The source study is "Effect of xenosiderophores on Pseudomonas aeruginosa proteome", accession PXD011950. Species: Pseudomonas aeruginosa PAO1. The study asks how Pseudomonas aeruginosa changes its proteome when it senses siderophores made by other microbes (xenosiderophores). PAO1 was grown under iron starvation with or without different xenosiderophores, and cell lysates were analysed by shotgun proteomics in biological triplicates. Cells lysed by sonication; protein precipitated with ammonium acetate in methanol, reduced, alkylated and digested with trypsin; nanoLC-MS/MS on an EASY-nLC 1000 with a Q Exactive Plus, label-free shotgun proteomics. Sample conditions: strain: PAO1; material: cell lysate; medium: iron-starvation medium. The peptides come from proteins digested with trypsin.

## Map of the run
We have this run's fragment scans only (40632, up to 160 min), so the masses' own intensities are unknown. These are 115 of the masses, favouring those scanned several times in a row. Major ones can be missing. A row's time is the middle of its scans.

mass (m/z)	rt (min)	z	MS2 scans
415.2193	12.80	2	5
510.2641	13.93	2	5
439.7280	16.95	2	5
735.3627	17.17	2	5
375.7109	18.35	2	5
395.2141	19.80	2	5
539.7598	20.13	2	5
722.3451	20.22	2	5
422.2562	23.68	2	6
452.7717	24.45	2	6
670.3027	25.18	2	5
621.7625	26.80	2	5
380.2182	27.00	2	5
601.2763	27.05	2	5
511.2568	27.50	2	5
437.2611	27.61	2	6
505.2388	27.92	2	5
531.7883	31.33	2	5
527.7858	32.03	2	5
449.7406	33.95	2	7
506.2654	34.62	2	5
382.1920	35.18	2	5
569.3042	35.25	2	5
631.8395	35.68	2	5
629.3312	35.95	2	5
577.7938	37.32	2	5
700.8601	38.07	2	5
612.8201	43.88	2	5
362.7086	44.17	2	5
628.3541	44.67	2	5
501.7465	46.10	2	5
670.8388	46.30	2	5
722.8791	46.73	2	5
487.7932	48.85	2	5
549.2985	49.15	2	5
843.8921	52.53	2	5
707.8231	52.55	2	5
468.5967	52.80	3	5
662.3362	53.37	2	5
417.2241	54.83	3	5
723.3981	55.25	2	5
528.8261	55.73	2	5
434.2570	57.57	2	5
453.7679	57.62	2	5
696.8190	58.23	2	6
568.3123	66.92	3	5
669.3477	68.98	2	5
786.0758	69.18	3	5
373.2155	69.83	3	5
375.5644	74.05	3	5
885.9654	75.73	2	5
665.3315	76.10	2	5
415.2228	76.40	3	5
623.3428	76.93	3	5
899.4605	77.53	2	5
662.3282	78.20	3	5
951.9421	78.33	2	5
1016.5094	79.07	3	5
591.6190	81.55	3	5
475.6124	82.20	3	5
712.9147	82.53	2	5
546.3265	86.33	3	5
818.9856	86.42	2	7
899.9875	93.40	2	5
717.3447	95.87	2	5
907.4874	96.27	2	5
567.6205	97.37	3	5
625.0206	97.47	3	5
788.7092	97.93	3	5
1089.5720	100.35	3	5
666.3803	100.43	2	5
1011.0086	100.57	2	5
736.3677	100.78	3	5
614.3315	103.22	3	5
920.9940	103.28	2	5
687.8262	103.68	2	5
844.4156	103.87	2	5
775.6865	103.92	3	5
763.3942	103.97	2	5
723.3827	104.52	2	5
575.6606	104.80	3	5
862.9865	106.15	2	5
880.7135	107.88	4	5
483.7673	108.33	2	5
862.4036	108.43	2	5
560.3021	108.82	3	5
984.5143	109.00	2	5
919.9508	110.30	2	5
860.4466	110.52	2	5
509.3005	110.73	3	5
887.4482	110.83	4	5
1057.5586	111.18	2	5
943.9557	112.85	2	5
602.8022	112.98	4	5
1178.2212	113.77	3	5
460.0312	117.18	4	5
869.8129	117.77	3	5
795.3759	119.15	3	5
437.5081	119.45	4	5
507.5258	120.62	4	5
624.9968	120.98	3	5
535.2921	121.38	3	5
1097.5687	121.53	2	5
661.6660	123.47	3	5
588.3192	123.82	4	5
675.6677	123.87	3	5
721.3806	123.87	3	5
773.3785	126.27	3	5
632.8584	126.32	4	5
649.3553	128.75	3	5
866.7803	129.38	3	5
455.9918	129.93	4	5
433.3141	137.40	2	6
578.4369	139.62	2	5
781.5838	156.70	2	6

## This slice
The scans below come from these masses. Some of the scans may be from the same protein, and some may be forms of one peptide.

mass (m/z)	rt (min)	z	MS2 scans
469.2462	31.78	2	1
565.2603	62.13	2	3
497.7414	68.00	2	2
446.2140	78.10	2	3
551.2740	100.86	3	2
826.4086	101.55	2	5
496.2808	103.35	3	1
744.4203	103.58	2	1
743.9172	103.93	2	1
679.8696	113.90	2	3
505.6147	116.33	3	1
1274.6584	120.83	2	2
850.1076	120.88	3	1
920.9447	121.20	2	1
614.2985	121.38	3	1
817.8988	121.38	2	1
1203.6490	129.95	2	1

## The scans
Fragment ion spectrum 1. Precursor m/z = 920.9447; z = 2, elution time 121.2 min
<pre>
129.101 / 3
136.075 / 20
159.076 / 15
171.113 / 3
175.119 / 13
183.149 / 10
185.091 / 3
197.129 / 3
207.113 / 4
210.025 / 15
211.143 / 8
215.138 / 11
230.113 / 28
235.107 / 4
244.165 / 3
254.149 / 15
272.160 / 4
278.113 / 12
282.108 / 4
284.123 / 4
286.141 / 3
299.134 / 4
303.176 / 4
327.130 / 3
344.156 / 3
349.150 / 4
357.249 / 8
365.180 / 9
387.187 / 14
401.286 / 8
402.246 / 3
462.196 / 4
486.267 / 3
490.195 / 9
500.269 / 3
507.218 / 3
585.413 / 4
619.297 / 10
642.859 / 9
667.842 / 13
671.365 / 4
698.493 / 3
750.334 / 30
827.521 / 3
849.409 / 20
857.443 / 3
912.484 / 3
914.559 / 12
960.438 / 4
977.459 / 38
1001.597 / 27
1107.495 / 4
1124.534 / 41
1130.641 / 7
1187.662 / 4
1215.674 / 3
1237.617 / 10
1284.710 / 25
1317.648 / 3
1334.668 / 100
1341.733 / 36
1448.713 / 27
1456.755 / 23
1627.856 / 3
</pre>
Match: SAAYNPLFQVMCNVQR (0.99)
What each peak is: 136.075 -> Imm-Y; 159.076 -> b2; 175.119 -> y1; 183.149 -> internal PL-CO; 207.113 -> internal AY-CO; 211.143 -> internal PL; 230.113 -> b3; 235.107 -> internal AY; 278.113 -> internal YN; 303.176 -> y2; 349.150 -> internal AYN; 402.246 -> y3; 486.267 -> internal PLFQ; 490.195 -> b5-NH3; 507.218 -> b5; 619.297 -> y5; 667.842 -> y11 2+; 750.334 -> y6; 849.409 -> y7; 960.438 -> y8-NH3; 977.459 -> y8; 1107.495 -> y9-NH3; 1124.534 -> y9; 1237.617 -> y10; 1317.648 -> y11-NH3; 1334.668 -> y11; 1448.713 -> y12

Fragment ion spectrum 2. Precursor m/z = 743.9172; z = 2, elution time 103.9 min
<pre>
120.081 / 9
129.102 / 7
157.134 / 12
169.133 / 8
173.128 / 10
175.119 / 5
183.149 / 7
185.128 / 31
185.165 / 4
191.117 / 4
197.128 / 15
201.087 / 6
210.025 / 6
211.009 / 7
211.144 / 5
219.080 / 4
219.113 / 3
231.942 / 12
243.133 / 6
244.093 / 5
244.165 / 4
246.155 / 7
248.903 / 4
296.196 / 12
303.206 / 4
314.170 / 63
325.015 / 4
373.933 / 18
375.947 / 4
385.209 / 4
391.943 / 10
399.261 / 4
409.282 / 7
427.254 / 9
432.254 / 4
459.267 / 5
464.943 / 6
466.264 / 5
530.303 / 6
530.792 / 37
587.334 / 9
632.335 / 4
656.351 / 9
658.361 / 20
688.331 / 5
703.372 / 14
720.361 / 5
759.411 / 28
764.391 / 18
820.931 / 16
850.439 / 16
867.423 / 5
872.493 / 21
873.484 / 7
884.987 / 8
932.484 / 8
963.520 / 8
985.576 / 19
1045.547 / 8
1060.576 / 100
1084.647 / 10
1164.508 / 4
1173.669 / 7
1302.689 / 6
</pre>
Match: IAELPLFAAEERK (0.99)
What each peak is: 120.081 -> Imm-F; 129.102 -> y1-H2O; 157.134 -> a2; 183.149 -> internal LP-CO; 185.128 -> b2; 191.117 -> internal FA-CO; 201.087 -> internal AE; 211.144 -> internal LP; 219.113 -> internal FA; 243.133 -> internal EL; 314.170 -> b3; 399.261 -> a4; 427.254 -> b4; 432.254 -> y3; 530.792 -> y9 2+; 587.334 -> y10 2+; 632.335 -> y5; 703.372 -> y6; 850.439 -> y7; 963.520 -> y8; 1060.576 -> y9; 1173.669 -> y10

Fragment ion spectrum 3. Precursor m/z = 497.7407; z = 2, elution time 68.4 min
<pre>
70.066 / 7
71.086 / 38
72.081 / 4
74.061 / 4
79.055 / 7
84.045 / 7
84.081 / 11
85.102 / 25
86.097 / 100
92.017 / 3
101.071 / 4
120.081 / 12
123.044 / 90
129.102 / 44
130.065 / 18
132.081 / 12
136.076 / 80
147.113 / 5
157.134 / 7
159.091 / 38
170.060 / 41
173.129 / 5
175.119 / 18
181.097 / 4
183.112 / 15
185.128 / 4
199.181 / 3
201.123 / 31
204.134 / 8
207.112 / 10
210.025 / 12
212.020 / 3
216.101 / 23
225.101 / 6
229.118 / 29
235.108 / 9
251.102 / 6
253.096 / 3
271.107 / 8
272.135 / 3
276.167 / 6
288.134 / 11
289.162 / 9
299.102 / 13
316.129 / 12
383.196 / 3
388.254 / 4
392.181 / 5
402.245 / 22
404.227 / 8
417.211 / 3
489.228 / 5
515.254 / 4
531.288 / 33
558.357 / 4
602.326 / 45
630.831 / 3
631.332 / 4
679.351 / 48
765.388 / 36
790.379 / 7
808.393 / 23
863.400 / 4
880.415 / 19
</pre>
Match: WEFQQTR (0.99)
What each peak is: 74.061 -> Imm-T; 84.045 -> Imm-E-H2O; 101.071 -> Imm-Q; 120.081 -> Imm-F; 159.091 -> Imm-W; 175.119 -> y1; 276.167 -> y2; 288.134 -> a2; 316.129 -> b2; 404.227 -> y3; 489.228 -> parent-NH3 2+; 515.254 -> y4-NH3; 679.351 -> y5; 790.379 -> y6-H2O; 808.393 -> y6

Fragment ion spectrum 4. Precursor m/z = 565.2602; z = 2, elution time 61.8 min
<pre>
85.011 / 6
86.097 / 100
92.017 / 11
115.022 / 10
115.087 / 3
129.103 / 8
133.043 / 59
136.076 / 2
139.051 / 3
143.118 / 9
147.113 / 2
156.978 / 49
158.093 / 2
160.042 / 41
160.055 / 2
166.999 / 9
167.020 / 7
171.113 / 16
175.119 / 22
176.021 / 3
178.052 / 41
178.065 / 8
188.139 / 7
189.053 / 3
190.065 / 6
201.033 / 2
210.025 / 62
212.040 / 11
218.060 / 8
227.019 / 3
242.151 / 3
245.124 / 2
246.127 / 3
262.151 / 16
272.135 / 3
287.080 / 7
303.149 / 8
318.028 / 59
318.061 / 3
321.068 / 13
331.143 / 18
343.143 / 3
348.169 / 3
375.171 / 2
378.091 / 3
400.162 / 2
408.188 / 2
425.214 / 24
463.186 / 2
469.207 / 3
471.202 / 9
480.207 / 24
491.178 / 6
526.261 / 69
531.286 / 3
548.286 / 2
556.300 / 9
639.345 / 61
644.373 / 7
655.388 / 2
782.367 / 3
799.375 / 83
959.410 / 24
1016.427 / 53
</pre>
Match: LGC(cam)C(cam)LTYSR (0.99)
What each peak is: 86.097 -> Imm-L/I; 133.043 -> Imm-C(cam); 136.076 -> Imm-Y; 143.118 -> a2; 158.093 -> y1-NH3; 171.113 -> b2; 175.119 -> y1; 190.065 -> internal GC(cam)-CO; 218.060 -> internal GC(cam); 245.124 -> y2-NH3; 262.151 -> y2; 303.149 -> a3; 321.068 -> internal C(cam)C(cam); 331.143 -> b3; 375.171 -> internal C(cam)LT; 378.091 -> internal GC(cam)C(cam); 408.188 -> y3-NH3; 425.214 -> y3; 471.202 -> y7-H2O 2+; 480.207 -> y7 2+; 491.178 -> b4; 526.261 -> y4; 639.345 -> y5; 799.375 -> y6; 959.410 -> y7; 1016.427 -> y8

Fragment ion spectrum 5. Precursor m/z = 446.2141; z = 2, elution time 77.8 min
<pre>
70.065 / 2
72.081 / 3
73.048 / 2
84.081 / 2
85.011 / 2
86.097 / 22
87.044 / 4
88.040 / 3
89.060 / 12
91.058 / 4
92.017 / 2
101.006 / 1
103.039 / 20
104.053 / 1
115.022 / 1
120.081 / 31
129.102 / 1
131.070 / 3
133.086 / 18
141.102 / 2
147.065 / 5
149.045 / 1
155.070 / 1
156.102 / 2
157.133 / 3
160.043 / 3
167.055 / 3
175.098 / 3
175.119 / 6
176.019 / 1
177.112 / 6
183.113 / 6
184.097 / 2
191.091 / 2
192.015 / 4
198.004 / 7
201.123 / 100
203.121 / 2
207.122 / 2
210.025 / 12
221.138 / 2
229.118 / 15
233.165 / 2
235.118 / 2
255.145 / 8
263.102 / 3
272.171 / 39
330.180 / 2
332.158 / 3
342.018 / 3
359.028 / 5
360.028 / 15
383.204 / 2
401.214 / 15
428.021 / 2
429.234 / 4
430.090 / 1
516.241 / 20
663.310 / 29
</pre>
Match: DLFDEPR (0.99)
What each peak is: 70.065 -> Imm-P; 86.097 -> Imm-L/I; 88.040 -> a1; 120.081 -> Imm-F; 175.119 -> y1; 201.123 -> a2; 229.118 -> b2; 255.145 -> y2-NH3; 263.102 -> internal FD; 272.171 -> y2; 332.158 -> y5 2+; 383.204 -> y3-H2O; 401.214 -> y3; 516.241 -> y4; 663.310 -> y5

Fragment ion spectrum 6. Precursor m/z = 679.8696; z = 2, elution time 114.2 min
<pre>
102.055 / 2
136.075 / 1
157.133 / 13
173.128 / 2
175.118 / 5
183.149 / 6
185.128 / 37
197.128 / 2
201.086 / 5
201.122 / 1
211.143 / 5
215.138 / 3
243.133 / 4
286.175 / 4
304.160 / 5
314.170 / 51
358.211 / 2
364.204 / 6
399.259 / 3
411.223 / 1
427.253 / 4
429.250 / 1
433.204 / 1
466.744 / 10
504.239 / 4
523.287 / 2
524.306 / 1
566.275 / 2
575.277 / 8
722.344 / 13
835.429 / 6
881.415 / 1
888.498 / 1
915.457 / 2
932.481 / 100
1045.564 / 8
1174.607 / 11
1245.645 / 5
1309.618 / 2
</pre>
Against scan 2, this peptide measures about 128.10 Da lighter. Shared peaks include scan 2's b2, b3 and b4. Moved by the same mass: scan 2's y3 to 304.160 (y2 here), y5 to 504.239 (y4 here), y6 to 575.277 (y5 here), y7 to 722.344 (y6 here), y8 to 835.429 (y7 here).
Match: IAELPLFAAEER (0.99)
What each peak is: 102.055 -> Imm-E; 157.133 -> a2; 175.118 -> y1; 183.149 -> internal LP-CO; 185.128 -> b2; 201.086 -> internal AE; 211.143 -> internal LP; 215.138 -> internal EL-CO; 243.133 -> internal EL; 286.175 -> a3; 304.160 -> y2; 314.170 -> b3; 358.211 -> internal PLF; 399.259 -> a4; 411.223 -> internal AELP; 427.253 -> b4; 429.250 -> internal PLFA; 433.204 -> y3; 466.744 -> y8 2+; 504.239 -> y4; 523.287 -> y9 2+; 524.306 -> b5; 575.277 -> y5; 722.344 -> y6; 835.429 -> y7; 915.457 -> y8-NH3; 932.481 -> y8; 1045.564 -> y9; 1174.607 -> y10; 1245.645 -> y11

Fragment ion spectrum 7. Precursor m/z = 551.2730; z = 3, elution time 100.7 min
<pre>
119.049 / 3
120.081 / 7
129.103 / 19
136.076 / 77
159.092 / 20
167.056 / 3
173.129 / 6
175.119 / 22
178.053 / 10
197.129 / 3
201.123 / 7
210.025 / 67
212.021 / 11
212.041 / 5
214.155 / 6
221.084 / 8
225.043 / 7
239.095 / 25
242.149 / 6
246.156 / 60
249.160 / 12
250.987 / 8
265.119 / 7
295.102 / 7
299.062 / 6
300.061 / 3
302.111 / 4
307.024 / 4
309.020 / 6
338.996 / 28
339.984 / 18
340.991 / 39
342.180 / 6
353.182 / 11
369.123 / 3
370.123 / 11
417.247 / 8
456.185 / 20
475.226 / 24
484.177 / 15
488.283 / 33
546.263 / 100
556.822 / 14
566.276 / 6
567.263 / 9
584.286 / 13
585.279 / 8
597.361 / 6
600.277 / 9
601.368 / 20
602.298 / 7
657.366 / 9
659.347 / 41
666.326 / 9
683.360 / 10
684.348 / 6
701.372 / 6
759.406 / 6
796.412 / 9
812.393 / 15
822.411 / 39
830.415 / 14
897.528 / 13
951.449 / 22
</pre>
Match: QLAGMTVEYIANDAR (0.99)
What each peak is: 136.076 -> Imm-Y; 173.129 -> internal TV-CO; 175.119 -> y1; 201.123 -> internal TV; 214.155 -> a2; 242.149 -> b2; 246.156 -> y2; 265.119 -> y5-NH3 2+; 353.182 -> b4-NH3; 475.226 -> y4; 546.263 -> y5; 584.286 -> b6-H2O; 602.298 -> b6; 659.347 -> y6; 683.360 -> b7-H2O; 701.372 -> b7; 812.393 -> b8-H2O; 822.411 -> y7; 830.415 -> b8; 951.449 -> y8

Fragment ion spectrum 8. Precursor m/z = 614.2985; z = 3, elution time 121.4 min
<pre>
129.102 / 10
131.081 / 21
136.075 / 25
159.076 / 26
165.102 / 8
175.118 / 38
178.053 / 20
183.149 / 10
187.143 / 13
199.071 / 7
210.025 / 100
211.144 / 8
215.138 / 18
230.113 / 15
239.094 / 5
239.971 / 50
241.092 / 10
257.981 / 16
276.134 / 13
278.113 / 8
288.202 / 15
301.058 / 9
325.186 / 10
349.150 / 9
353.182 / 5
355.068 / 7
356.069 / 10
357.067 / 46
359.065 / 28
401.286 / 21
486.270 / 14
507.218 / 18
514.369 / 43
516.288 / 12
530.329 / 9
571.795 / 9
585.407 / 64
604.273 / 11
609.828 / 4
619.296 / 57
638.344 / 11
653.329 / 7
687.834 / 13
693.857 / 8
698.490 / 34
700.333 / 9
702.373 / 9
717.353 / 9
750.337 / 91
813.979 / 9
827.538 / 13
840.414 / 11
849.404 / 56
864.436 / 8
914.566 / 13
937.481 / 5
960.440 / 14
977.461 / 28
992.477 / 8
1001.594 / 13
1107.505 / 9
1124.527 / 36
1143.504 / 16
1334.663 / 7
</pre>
Same neutral mass as scan 1, at another charge and at about the same time. Shared peaks include that scan's b5, y1, y5, y6, y7, y8, y9 and y11.
Match: SAAYNPLFQVMCNVQR (0.99)
What each peak is: 131.081 -> a2; 136.075 -> Imm-Y; 159.076 -> b2; 175.118 -> y1; 230.113 -> b3; 325.186 -> internal NPL; 349.150 -> internal AYN; 486.270 -> internal PLFQ; 507.218 -> b5; 516.288 -> y4; 604.273 -> b6; 619.296 -> y5; 700.333 -> b7-NH3; 717.353 -> b7; 750.337 -> y6; 849.404 -> y7; 960.440 -> y8-NH3; 977.461 -> y8; 992.477 -> b9; 1107.505 -> y9-NH3; 1124.527 -> y9; 1334.663 -> y11

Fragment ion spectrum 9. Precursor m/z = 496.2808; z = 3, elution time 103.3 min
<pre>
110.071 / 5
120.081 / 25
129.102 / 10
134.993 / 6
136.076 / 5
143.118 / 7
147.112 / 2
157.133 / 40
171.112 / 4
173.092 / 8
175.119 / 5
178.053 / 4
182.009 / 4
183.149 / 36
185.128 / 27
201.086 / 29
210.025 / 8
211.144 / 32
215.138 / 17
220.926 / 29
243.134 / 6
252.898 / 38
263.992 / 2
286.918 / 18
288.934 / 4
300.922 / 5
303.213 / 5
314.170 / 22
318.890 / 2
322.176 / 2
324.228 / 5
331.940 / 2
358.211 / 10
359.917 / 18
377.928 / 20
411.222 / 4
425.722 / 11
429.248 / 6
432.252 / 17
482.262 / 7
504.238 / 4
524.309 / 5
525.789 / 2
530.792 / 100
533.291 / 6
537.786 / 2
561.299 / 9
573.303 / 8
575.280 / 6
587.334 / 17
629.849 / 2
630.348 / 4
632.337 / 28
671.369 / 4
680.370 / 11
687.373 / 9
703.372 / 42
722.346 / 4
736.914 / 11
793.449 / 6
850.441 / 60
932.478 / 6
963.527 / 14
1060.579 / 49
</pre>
Same neutral mass as scan 2, at another charge. The peaks in common include that scan's y3, y5, y6, y7, y8, y9, y9 2+ and y10 2+.
Match: IAELPLFAAEERK (0.99)
What each peak is: 120.081 -> Imm-F; 129.102 -> y1-H2O; 147.112 -> y1; 157.133 -> a2; 173.092 -> internal AE-CO; 183.149 -> internal LP-CO; 185.128 -> b2; 201.086 -> internal AE; 211.144 -> internal LP; 215.138 -> internal EL-CO; 243.134 -> internal EL; 303.213 -> y2; 314.170 -> b3; 324.228 -> internal LPL; 358.211 -> internal PLF; 411.222 -> internal AELP; 425.722 -> y7 2+; 429.248 -> internal PLFA; 432.252 -> y3; 482.262 -> y8 2+; 524.309 -> b5; 530.792 -> y9 2+; 561.299 -> y4; 587.334 -> y10 2+; 632.337 -> y5; 687.373 -> y12 2+; 703.372 -> y6; 850.441 -> y7; 963.527 -> y8; 1060.579 -> y9

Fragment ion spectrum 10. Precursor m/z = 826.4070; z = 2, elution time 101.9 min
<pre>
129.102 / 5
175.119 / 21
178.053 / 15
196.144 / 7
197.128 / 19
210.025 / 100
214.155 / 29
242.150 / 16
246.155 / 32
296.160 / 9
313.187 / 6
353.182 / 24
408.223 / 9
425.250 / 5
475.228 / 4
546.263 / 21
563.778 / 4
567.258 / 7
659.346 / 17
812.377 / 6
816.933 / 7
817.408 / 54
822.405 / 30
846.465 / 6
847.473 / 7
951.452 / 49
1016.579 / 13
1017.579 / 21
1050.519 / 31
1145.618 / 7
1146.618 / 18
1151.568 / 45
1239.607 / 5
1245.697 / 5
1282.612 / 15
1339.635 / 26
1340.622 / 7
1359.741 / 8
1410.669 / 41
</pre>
The same neutral mass as scan 7, in a different charge state. The peaks in common include scan 7's b2, y1, y2, y4, y5, y6, y7 and y8.
Match: QLAGMTVEYIANDAR (0.99)
What each peak is: 175.119 -> y1; 214.155 -> a2; 242.150 -> b2; 246.155 -> y2; 296.160 -> b3-NH3; 313.187 -> b3; 353.182 -> b4-NH3; 475.228 -> y4; 546.263 -> y5; 659.346 -> y6; 817.408 -> parent-H2O 2+; 822.405 -> y7; 951.452 -> y8; 1050.519 -> y9; 1151.568 -> y10; 1282.612 -> y11; 1339.635 -> y12; 1410.669 -> y13

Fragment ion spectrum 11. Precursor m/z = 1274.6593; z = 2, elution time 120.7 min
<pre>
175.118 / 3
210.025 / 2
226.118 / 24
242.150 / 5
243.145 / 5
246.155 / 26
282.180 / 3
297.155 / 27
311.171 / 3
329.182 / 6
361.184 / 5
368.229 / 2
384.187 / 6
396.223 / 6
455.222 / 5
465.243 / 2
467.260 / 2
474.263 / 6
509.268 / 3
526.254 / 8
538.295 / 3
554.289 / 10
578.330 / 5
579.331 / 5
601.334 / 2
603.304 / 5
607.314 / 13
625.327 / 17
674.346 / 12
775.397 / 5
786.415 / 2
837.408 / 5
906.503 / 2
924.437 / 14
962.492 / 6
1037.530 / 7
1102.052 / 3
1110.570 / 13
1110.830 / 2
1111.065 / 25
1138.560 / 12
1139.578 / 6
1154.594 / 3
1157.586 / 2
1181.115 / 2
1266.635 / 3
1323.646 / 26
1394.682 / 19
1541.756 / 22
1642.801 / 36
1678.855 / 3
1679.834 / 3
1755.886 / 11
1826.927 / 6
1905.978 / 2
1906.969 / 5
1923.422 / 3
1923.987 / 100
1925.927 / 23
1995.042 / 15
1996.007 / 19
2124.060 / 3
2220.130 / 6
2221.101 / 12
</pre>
Match: VAASPQAPALTFAGQTLSYAELDAR (0.99)
What each peak is: 175.118 -> y1; 226.118 -> internal PQ; 242.150 -> b3; 246.155 -> y2; 282.180 -> internal PAL; 297.155 -> internal PQA; 311.171 -> b4-H2O; 329.182 -> b4; 361.184 -> y3; 384.187 -> internal ASPQ; 465.243 -> internal PQAPA; 474.263 -> y4; 554.289 -> b6; 578.330 -> internal PQAPAL; 601.334 -> internal PALTFA; 603.304 -> y5; 607.314 -> b7-H2O; 625.327 -> b7; 674.346 -> y6; 775.397 -> b9-H2O; 837.408 -> y7; 906.503 -> b10; 924.437 -> y8; 962.492 -> y18 2+; 1037.530 -> y9; 1102.052 -> y21-NH3 2+; 1110.570 -> y21 2+; 1111.065 -> y21 2+ iso1; 1138.560 -> y10; 1266.635 -> y11; 1323.646 -> y12; 1394.682 -> y13; 1541.756 -> y14; 1642.801 -> y15; 1755.886 -> y16; 1826.927 -> y17; 1905.978 -> y18-H2O; 1906.969 -> y18-NH3; 1923.987 -> y18; 1995.042 -> y19; 2220.130 -> y21

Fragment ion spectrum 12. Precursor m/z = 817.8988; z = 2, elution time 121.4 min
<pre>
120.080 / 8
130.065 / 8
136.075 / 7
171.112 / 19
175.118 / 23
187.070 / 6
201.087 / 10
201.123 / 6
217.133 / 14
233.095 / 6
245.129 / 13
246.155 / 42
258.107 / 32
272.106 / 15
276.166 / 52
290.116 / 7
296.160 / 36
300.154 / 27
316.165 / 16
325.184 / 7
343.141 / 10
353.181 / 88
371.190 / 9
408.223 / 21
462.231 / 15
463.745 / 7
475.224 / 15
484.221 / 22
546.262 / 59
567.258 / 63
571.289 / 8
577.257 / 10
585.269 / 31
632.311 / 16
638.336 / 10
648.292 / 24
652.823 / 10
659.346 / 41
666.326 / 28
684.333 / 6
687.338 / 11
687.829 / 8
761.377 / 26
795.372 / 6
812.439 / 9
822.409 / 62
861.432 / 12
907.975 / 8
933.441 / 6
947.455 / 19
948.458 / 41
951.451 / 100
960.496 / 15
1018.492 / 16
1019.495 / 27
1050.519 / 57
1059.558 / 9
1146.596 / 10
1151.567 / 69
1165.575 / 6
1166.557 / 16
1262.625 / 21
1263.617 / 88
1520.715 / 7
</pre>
Relative to scan 7, the neutral mass is about 17.01 Da lighter. Shared peaks include scan 7's y1, y2, y4, y5, y6, y7 and y8.
Match: (pyro)-QLAGMTVEYIANDAR (0.99)
What each peak is: 136.075 -> Imm-Y; 175.118 -> y1; 187.070 -> internal DA; 201.123 -> internal TV; 233.095 -> internal MT; 246.155 -> y2; 272.106 -> internal GMT-H2O; 290.116 -> internal GMT; 296.160 -> b3; 325.184 -> a4; 353.181 -> b4; 462.231 -> internal YIAN; 475.224 -> y4; 484.221 -> b5; 546.262 -> y5; 567.258 -> b6-H2O; 585.269 -> b6; 659.346 -> y6; 666.326 -> b7-H2O; 684.333 -> b7; 795.372 -> b8-H2O; 822.409 -> y7; 933.441 -> y8-H2O; 951.451 -> y8; 1050.519 -> y9; 1151.567 -> y10
Probably co-isolated: LLREYHNTNYSVVDTDLIER, 3+, precursor 817.41. Ions: 812.439 -> b6; 861.432 -> y7; 960.496 -> y8; 1059.558 -> y9; 1146.596 -> y10

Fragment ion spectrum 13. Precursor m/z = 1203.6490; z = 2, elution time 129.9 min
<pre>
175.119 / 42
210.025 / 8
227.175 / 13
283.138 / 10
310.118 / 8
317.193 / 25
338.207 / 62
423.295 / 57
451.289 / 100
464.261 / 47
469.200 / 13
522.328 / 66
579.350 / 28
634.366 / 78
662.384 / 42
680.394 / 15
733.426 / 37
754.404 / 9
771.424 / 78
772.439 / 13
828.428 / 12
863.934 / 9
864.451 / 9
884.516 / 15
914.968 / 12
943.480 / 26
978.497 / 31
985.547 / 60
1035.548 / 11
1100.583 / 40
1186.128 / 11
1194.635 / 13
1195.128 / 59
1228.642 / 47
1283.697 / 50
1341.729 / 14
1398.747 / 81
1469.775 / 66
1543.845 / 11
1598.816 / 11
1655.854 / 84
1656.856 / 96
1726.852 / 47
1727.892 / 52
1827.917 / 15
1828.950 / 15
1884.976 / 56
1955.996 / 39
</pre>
Match: (pyro)-QLLLAGTAGEAGLQDTLHGLFAAR (0.99)
What each peak is: 175.119 -> y1; 227.175 -> internal LL; 317.193 -> y3; 338.207 -> b3; 423.295 -> a4; 451.289 -> b4; 464.261 -> y4; 522.328 -> b5; 579.350 -> b6; 634.366 -> y6; 662.384 -> b7-H2O; 680.394 -> b7; 733.426 -> b8-H2O; 754.404 -> y7-NH3; 771.424 -> y7; 828.428 -> y16 2+; 884.516 -> y8; 978.497 -> y20 2+; 985.547 -> y9; 1100.583 -> y10; 1194.635 -> parent-H2O 2+; 1195.128 -> parent-NH3 2+; 1228.642 -> y11; 1341.729 -> y12; 1398.747 -> y13; 1469.775 -> y14; 1598.816 -> y15; 1655.854 -> y16; 1656.856 -> y16 iso1; 1827.917 -> y18; 1955.996 -> y20

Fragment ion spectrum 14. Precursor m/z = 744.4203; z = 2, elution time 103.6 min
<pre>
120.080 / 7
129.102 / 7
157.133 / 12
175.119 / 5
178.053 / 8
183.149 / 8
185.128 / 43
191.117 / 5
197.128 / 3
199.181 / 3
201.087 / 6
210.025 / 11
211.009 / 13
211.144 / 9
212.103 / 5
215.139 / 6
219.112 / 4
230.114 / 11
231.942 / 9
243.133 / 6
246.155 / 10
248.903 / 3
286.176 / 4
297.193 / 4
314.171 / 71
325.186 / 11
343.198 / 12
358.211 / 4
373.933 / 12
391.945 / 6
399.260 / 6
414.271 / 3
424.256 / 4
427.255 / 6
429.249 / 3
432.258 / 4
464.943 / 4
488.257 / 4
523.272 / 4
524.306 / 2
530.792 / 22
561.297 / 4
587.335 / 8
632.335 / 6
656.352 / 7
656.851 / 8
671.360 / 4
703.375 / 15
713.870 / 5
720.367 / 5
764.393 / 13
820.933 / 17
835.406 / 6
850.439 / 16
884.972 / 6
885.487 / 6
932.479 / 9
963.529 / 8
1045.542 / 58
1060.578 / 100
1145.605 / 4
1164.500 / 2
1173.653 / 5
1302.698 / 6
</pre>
Match: IAELPLFAAEERK at M+1 (0.99)
What each peak is: 120.080 -> Imm-F; 129.102 -> y1-H2O; 157.133 -> a2; 183.149 -> internal LP-CO; 185.128 -> b2; 191.117 -> internal FA-CO; 201.087 -> internal AE; 211.144 -> internal LP; 215.139 -> internal EL-CO; 219.112 -> internal FA; 243.133 -> internal EL; 286.176 -> a3; 314.171 -> b3; 358.211 -> internal PLF; 399.260 -> a4; 427.255 -> b4; 429.249 -> internal PLFA; 432.258 -> y3; 524.306 -> b5; 530.792 -> y9 2+; 561.297 -> y4; 587.335 -> y10 2+; 632.335 -> y5; 703.375 -> y6; 850.439 -> y7; 963.529 -> y8; 1060.578 -> y9; 1173.653 -> y10; 1302.698 -> y11

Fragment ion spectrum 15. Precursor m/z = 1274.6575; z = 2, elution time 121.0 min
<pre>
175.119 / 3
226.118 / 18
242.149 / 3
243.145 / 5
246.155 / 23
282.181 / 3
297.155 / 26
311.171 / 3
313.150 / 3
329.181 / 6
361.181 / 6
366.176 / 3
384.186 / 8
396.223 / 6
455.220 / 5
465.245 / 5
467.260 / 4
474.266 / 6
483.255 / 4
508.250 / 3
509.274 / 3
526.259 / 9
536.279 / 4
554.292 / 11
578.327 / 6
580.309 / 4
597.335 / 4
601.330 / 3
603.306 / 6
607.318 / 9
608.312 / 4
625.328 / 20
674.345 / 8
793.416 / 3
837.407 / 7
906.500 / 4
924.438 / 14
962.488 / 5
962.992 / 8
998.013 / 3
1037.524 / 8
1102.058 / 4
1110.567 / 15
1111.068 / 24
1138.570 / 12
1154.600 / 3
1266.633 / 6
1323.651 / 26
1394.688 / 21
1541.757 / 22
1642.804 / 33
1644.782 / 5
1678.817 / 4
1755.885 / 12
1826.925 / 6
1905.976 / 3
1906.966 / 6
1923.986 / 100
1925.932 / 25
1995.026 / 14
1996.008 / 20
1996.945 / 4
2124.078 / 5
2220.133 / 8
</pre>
Same precursor as scan 11 and at about the same time. Shared peaks include scan 11's y15, y16, y17, y18, y18 2+, y19, y21 and y21 2+.
Match: VAASPQAPALTFAGQTLSYAELDAR (0.99)
What each peak is: 175.119 -> y1; 226.118 -> internal PQ; 242.149 -> b3; 246.155 -> y2; 282.181 -> internal PAL; 297.155 -> internal PQA; 311.171 -> b4-H2O; 313.150 -> internal SPQ; 329.181 -> b4; 361.181 -> y3; 384.186 -> internal ASPQ; 465.245 -> internal PQAPA; 474.266 -> y4; 536.279 -> b6-H2O; 554.292 -> b6; 578.327 -> internal PQAPAL; 597.335 -> a7; 601.330 -> internal PALTFA; 603.306 -> y5; 607.318 -> b7-H2O; 625.328 -> b7; 674.345 -> y6; 793.416 -> b9; 837.407 -> y7; 906.500 -> b10; 924.438 -> y8; 962.488 -> y18 2+; 962.992 -> y18 2+ iso1; 998.013 -> y19 2+; 1037.524 -> y9; 1102.058 -> y21-NH3 2+; 1110.567 -> y21 2+; 1111.068 -> y21 2+ iso1; 1138.570 -> y10; 1266.633 -> y11; 1323.651 -> y12; 1394.688 -> y13; 1541.757 -> y14; 1642.804 -> y15; 1755.885 -> y16; 1826.925 -> y17; 1905.976 -> y18-H2O; 1906.966 -> y18-H2O iso1; 1923.986 -> y18; 1995.026 -> y19; 2220.133 -> y21

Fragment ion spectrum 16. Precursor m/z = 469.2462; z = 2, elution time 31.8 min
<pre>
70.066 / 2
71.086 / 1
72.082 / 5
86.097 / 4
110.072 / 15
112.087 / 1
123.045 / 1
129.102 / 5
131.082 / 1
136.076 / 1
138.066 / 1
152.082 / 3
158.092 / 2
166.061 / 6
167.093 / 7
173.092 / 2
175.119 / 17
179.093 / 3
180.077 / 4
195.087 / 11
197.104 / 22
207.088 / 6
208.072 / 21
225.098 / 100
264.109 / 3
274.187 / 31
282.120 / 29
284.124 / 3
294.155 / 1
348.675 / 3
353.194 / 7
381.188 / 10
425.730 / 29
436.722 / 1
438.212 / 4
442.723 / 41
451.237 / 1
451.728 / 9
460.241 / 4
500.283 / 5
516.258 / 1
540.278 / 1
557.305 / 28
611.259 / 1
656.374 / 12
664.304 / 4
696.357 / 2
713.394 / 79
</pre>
Match: SHGVGPEVR (0.99)
What each peak is: 70.066 -> Imm-P; 72.082 -> Imm-V; 110.072 -> Imm-H; 112.087 -> Imm-R-NH3; 158.092 -> y1-NH3; 167.093 -> internal HG-CO; 175.119 -> y1; 195.087 -> internal HG; 197.104 -> a2; 207.088 -> b2-H2O; 225.098 -> b2; 264.109 -> b3-H2O; 274.187 -> y2; 282.120 -> b3; 284.124 -> internal GPE; 294.155 -> internal HGV; 353.194 -> a4; 381.188 -> b4; 425.730 -> y8 2+; 438.212 -> b5; 460.241 -> parent-H2O 2+; 500.283 -> y4; 540.278 -> y5-NH3; 557.305 -> y5; 656.374 -> y6; 664.304 -> b7; 713.394 -> y7

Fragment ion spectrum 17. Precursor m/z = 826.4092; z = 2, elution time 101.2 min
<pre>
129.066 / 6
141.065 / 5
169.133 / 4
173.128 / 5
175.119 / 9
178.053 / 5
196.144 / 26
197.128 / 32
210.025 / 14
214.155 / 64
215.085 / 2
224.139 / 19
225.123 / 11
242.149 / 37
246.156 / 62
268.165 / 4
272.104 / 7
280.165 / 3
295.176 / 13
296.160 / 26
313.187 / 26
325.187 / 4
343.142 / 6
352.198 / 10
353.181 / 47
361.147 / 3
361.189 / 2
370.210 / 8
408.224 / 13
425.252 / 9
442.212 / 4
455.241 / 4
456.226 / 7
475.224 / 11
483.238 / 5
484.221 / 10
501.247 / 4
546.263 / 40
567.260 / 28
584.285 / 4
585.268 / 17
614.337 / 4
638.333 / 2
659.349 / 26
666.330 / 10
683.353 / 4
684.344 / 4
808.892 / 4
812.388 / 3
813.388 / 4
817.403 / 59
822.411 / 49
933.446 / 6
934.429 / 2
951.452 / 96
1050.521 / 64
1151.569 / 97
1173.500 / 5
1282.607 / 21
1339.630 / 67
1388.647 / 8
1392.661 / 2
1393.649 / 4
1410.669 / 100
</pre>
The same precursor as scan 10. The peaks in common include scan 10's y6, y7, y8, y9, y10, y11, y12 and y13.
Match: QLAGMTVEYIANDAR (0.99)
What each peak is: 129.066 -> internal AG; 175.119 -> y1; 214.155 -> a2; 224.139 -> b2-H2O; 225.123 -> b2-NH3; 242.149 -> b2; 246.156 -> y2; 295.176 -> b3-H2O; 296.160 -> b3-NH3; 313.187 -> b3; 352.198 -> b4-H2O; 353.181 -> b4-NH3; 370.210 -> b4; 475.224 -> y4; 483.238 -> b5-H2O; 484.221 -> b5-NH3; 501.247 -> b5; 546.263 -> y5; 584.285 -> b6-H2O; 585.268 -> b6-NH3; 659.349 -> y6; 683.353 -> b7-H2O; 684.344 -> b7-NH3; 813.388 -> b8-NH3; 817.403 -> parent-H2O 2+; 822.411 -> y7; 933.446 -> y8-H2O; 934.429 -> y8-NH3; 951.452 -> y8; 1050.521 -> y9; 1151.569 -> y10; 1282.607 -> y11; 1339.630 -> y12; 1388.647 -> b13-H2O; 1392.661 -> y13-H2O; 1393.649 -> y13-NH3; 1410.669 -> y13

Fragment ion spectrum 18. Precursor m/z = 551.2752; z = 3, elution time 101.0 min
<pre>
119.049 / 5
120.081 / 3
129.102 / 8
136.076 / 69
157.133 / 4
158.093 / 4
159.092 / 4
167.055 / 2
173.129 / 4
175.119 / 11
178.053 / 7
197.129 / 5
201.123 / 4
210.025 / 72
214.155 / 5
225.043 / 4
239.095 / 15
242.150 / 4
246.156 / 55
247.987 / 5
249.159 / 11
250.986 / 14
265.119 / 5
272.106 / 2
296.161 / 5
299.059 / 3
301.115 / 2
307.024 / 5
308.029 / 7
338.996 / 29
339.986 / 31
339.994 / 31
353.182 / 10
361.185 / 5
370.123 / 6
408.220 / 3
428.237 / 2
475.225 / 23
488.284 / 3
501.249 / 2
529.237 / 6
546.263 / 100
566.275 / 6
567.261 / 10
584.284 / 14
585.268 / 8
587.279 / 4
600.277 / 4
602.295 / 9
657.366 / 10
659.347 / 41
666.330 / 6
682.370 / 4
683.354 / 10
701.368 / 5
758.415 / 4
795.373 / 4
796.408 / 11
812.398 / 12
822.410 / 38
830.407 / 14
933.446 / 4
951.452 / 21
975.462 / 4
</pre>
Same neutral mass as scan 17, in a different charge state and at about the same time. Shared peaks include scan 17's b5, y1, y2, y4, y5, y6, y7 and y8.
Match: QLAGMTVEYIANDAR (0.99)
What each peak is: 136.076 -> Imm-Y; 158.093 -> y1-NH3; 173.129 -> internal TV-CO; 175.119 -> y1; 201.123 -> internal TV; 214.155 -> a2; 242.150 -> b2; 246.156 -> y2; 265.119 -> y5-NH3 2+; 296.161 -> b3-NH3; 301.115 -> internal AND; 353.182 -> b4-NH3; 361.185 -> y3; 475.225 -> y4; 501.249 -> b5; 529.237 -> y5-NH3; 546.263 -> y5; 584.284 -> b6-H2O; 585.268 -> b6-NH3; 602.295 -> b6; 659.347 -> y6; 683.354 -> b7-H2O; 701.368 -> b7; 812.398 -> b8-H2O; 822.410 -> y7; 830.407 -> b8; 933.446 -> y8-H2O; 951.452 -> y8; 975.462 -> b9-H2O

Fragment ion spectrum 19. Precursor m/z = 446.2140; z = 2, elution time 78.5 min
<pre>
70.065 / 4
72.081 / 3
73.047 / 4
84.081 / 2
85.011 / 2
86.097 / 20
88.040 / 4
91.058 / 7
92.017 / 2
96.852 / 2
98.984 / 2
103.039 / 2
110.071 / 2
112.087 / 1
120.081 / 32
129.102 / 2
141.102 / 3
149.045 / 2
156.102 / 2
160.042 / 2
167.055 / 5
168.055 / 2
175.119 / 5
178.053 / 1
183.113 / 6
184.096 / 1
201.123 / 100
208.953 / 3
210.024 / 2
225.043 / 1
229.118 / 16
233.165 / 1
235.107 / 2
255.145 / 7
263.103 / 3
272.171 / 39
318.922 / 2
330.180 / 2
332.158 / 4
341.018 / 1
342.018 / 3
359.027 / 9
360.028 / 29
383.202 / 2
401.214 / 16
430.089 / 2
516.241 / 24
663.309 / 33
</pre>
The same precursor as scan 5. The peaks in common include scan 5's b2, y1, y2, y3, y4, y5 and y5 2+.
Match: DLFDEPR (0.99)
What each peak is: 70.065 -> Imm-P; 86.097 -> Imm-L/I; 88.040 -> a1; 112.087 -> Imm-R-NH3; 120.081 -> Imm-F; 175.119 -> y1; 201.123 -> a2; 229.118 -> b2; 235.107 -> internal FD-CO; 255.145 -> y2-NH3; 263.103 -> internal FD; 272.171 -> y2; 332.158 -> y5 2+; 383.202 -> y3-H2O; 401.214 -> y3; 516.241 -> y4; 663.309 -> y5

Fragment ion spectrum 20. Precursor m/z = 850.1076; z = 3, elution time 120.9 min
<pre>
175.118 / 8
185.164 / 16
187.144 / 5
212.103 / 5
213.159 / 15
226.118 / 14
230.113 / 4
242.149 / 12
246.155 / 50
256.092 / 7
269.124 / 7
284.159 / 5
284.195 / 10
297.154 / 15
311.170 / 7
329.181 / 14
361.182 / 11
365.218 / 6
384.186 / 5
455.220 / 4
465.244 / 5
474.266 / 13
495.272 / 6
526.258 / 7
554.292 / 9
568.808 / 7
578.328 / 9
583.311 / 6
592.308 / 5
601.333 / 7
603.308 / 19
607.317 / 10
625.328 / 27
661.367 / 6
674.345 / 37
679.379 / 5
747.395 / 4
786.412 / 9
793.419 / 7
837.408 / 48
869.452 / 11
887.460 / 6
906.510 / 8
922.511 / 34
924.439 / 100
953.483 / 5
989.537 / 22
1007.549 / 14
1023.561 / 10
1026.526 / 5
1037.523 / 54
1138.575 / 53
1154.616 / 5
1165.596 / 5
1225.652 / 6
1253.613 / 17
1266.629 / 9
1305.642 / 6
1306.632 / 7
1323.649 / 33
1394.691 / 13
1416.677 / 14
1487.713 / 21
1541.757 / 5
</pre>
Same neutral mass as scan 15, in a different charge state and at about the same time. Recurring here: that scan's y7, y8, y9, y10, y11, y12, y13 and y14.
Match: VAASPQAPALTFAGQTLSYAELDAR (0.99)
What each peak is: 175.118 -> y1; 212.103 -> internal QT-H2O; 226.118 -> internal PQ; 230.113 -> internal QT; 242.149 -> b3; 246.155 -> y2; 297.154 -> internal PQA; 311.170 -> b4-H2O; 329.181 -> b4; 361.182 -> y3; 384.186 -> internal ASPQ; 465.244 -> internal PQAPA; 474.266 -> y4; 554.292 -> b6; 578.328 -> internal PQAPAL; 601.333 -> internal PALTFA; 603.308 -> y5; 607.317 -> b7-H2O; 625.328 -> b7; 674.345 -> y6; 793.419 -> b9; 837.408 -> y7; 906.510 -> b10; 924.439 -> y8; 953.483 -> y18-H2O 2+; 989.537 -> b11-H2O; 1007.549 -> b11; 1037.523 -> y9; 1138.575 -> y10; 1154.616 -> b12; 1225.652 -> b13; 1266.629 -> y11; 1305.642 -> y12-H2O; 1306.632 -> y12-NH3; 1323.649 -> y12; 1394.691 -> y13; 1541.757 -> y14
Probably co-isolated: VIAYDDTPFAFTALR, 2+, precursor 850.44. Ions: 213.159 -> b2; 284.195 -> b3; 922.511 -> y8; 1023.561 -> y9; 1253.613 -> y11; 1416.677 -> y12; 1487.713 -> y13

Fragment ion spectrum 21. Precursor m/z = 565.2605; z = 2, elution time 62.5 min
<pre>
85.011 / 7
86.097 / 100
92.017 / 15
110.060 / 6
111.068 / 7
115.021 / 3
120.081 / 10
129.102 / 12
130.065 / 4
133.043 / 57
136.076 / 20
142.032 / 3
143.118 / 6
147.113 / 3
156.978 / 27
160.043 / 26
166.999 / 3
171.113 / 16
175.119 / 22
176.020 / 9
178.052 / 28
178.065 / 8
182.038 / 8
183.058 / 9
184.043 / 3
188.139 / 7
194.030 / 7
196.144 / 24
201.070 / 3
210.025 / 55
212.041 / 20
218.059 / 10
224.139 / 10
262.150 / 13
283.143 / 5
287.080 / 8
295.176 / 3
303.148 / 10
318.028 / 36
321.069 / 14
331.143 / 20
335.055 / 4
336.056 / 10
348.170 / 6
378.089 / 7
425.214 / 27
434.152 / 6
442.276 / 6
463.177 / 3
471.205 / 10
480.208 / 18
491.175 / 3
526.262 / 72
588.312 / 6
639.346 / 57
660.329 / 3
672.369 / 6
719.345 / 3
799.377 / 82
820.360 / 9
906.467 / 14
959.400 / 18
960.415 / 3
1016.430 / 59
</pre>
The same precursor as scan 4. Recurring here: that scan's y2, y3, y4, y5, y6, y7, y7 2+ and y8.
Match: LGC(cam)C(cam)LTYSR (0.99)
What each peak is: 86.097 -> Imm-L/I; 133.043 -> Imm-C(cam); 136.076 -> Imm-Y; 143.118 -> a2; 171.113 -> b2; 175.119 -> y1; 218.059 -> internal GC(cam); 262.150 -> y2; 303.148 -> a3; 321.069 -> internal C(cam)C(cam); 331.143 -> b3; 378.089 -> internal GC(cam)C(cam); 425.214 -> y3; 434.152 -> internal C(cam)C(cam)L; 463.177 -> a4; 471.205 -> y7-H2O 2+; 480.208 -> y7 2+; 491.175 -> b4; 526.262 -> y4; 639.346 -> y5; 799.377 -> y6; 959.400 -> y7; 1016.430 -> y8

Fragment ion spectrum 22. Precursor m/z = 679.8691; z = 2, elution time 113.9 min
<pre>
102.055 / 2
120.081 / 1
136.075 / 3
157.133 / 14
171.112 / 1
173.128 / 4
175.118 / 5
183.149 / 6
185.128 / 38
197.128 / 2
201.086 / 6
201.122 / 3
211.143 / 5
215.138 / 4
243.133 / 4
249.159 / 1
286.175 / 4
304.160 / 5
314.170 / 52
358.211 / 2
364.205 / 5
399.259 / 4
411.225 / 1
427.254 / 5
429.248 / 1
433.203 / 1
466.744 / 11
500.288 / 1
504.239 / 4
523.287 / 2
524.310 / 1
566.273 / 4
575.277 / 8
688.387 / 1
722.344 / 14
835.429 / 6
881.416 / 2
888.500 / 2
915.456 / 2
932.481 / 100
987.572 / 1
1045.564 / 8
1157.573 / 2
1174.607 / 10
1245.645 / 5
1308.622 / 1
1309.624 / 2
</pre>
Same precursor as scan 6 and at about the same time. Shared peaks include that scan's y6, y7, y8, y8 2+, y9, y9 2+, y10 and y11.
Match: IAELPLFAAEER (0.99)
What each peak is: 102.055 -> Imm-E; 120.081 -> Imm-F; 157.133 -> a2; 175.118 -> y1; 183.149 -> internal LP-CO; 185.128 -> b2; 201.086 -> internal AE; 211.143 -> internal LP; 215.138 -> internal EL-CO; 243.133 -> internal EL; 286.175 -> a3; 304.160 -> y2; 314.170 -> b3; 358.211 -> internal PLF; 399.259 -> a4; 411.225 -> internal AELP; 427.254 -> b4; 429.248 -> internal PLFA; 433.203 -> y3; 466.744 -> y8 2+; 500.288 -> internal PLFAA; 504.239 -> y4; 523.287 -> y9 2+; 524.310 -> b5; 575.277 -> y5; 722.344 -> y6; 835.429 -> y7; 915.456 -> y8-NH3; 932.481 -> y8; 1045.564 -> y9; 1157.573 -> y10-NH3; 1174.607 -> y10; 1245.645 -> y11

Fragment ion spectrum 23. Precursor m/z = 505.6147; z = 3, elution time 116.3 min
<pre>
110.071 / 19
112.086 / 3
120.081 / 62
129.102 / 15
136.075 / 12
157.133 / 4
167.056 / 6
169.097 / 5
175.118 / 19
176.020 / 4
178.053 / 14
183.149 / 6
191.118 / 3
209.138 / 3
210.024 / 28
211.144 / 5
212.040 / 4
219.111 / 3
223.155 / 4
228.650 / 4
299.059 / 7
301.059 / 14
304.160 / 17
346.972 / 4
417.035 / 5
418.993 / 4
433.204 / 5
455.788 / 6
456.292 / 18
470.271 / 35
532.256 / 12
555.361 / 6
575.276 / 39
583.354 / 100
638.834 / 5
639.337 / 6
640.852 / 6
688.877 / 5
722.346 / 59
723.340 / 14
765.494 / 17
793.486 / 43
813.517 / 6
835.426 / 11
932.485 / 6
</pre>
Compared with scan 6, this peptide measures about 156.10 Da heavier. Recurring here: scan 6's y1, y2, y3, y5, y6, y7 and y8. Moved by the same mass: that scan's b3 to 470.271 (b4 here), b4 to 583.354 (b5 here).
Match: RIAELPLFAAEER (0.99)
What each peak is: 112.086 -> Imm-R-NH3; 120.081 -> Imm-F; 175.118 -> y1; 183.149 -> internal LP-CO; 191.118 -> internal FA-CO; 211.144 -> internal LP; 219.111 -> internal FA; 304.160 -> y2; 433.204 -> y3; 470.271 -> b4; 555.361 -> a5; 575.276 -> y5; 583.354 -> b5; 722.346 -> y6; 765.494 -> a7; 793.486 -> b7; 835.426 -> y7; 932.485 -> y8

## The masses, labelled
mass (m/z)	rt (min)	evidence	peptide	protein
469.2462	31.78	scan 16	SHGVGPEVR	pvdL
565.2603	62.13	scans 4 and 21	LGC(cam)C(cam)LTYSR	pvdL
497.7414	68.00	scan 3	WEFQQTR	pvdL
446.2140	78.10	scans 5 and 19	DLFDEPR	pvdL
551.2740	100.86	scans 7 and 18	QLAGMTVEYIANDAR	pvdL
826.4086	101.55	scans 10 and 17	QLAGMTVEYIANDAR	pvdL
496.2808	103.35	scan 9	IAELPLFAAEERK	pvdL
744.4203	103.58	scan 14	IAELPLFAAEERK at M+1	pvdL
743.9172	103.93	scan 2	IAELPLFAAEERK	pvdL
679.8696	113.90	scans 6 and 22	IAELPLFAAEER	pvdL
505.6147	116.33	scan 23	RIAELPLFAAEER	pvdL
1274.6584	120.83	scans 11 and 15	VAASPQAPALTFAGQTLSYAELDAR	pvdL
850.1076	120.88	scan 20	VAASPQAPALTFAGQTLSYAELDAR	pvdL
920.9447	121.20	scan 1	SAAYNPLFQVMCNVQR	pvdL
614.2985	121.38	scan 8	SAAYNPLFQVMCNVQR	pvdL
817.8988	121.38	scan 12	(pyro)-QLAGMTVEYIANDAR	pvdL
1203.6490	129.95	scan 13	(pyro)-QLLLAGTAGEAGLQDTLHGLFAAR	pvdL

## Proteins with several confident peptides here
- Scans 1, 2, 3, 4, 5, 6, 7, 8, 9, 10, 11, 12, 13, 14, 15, 16, 17, 18, 19, 20, 21, 22 and 23: 11 peptides of PvdL (pvdL, Q9I157). These scans cover residues 2067-2104, 2121-2136, 2158-2220 and 2230-2238 of its 4342 residues.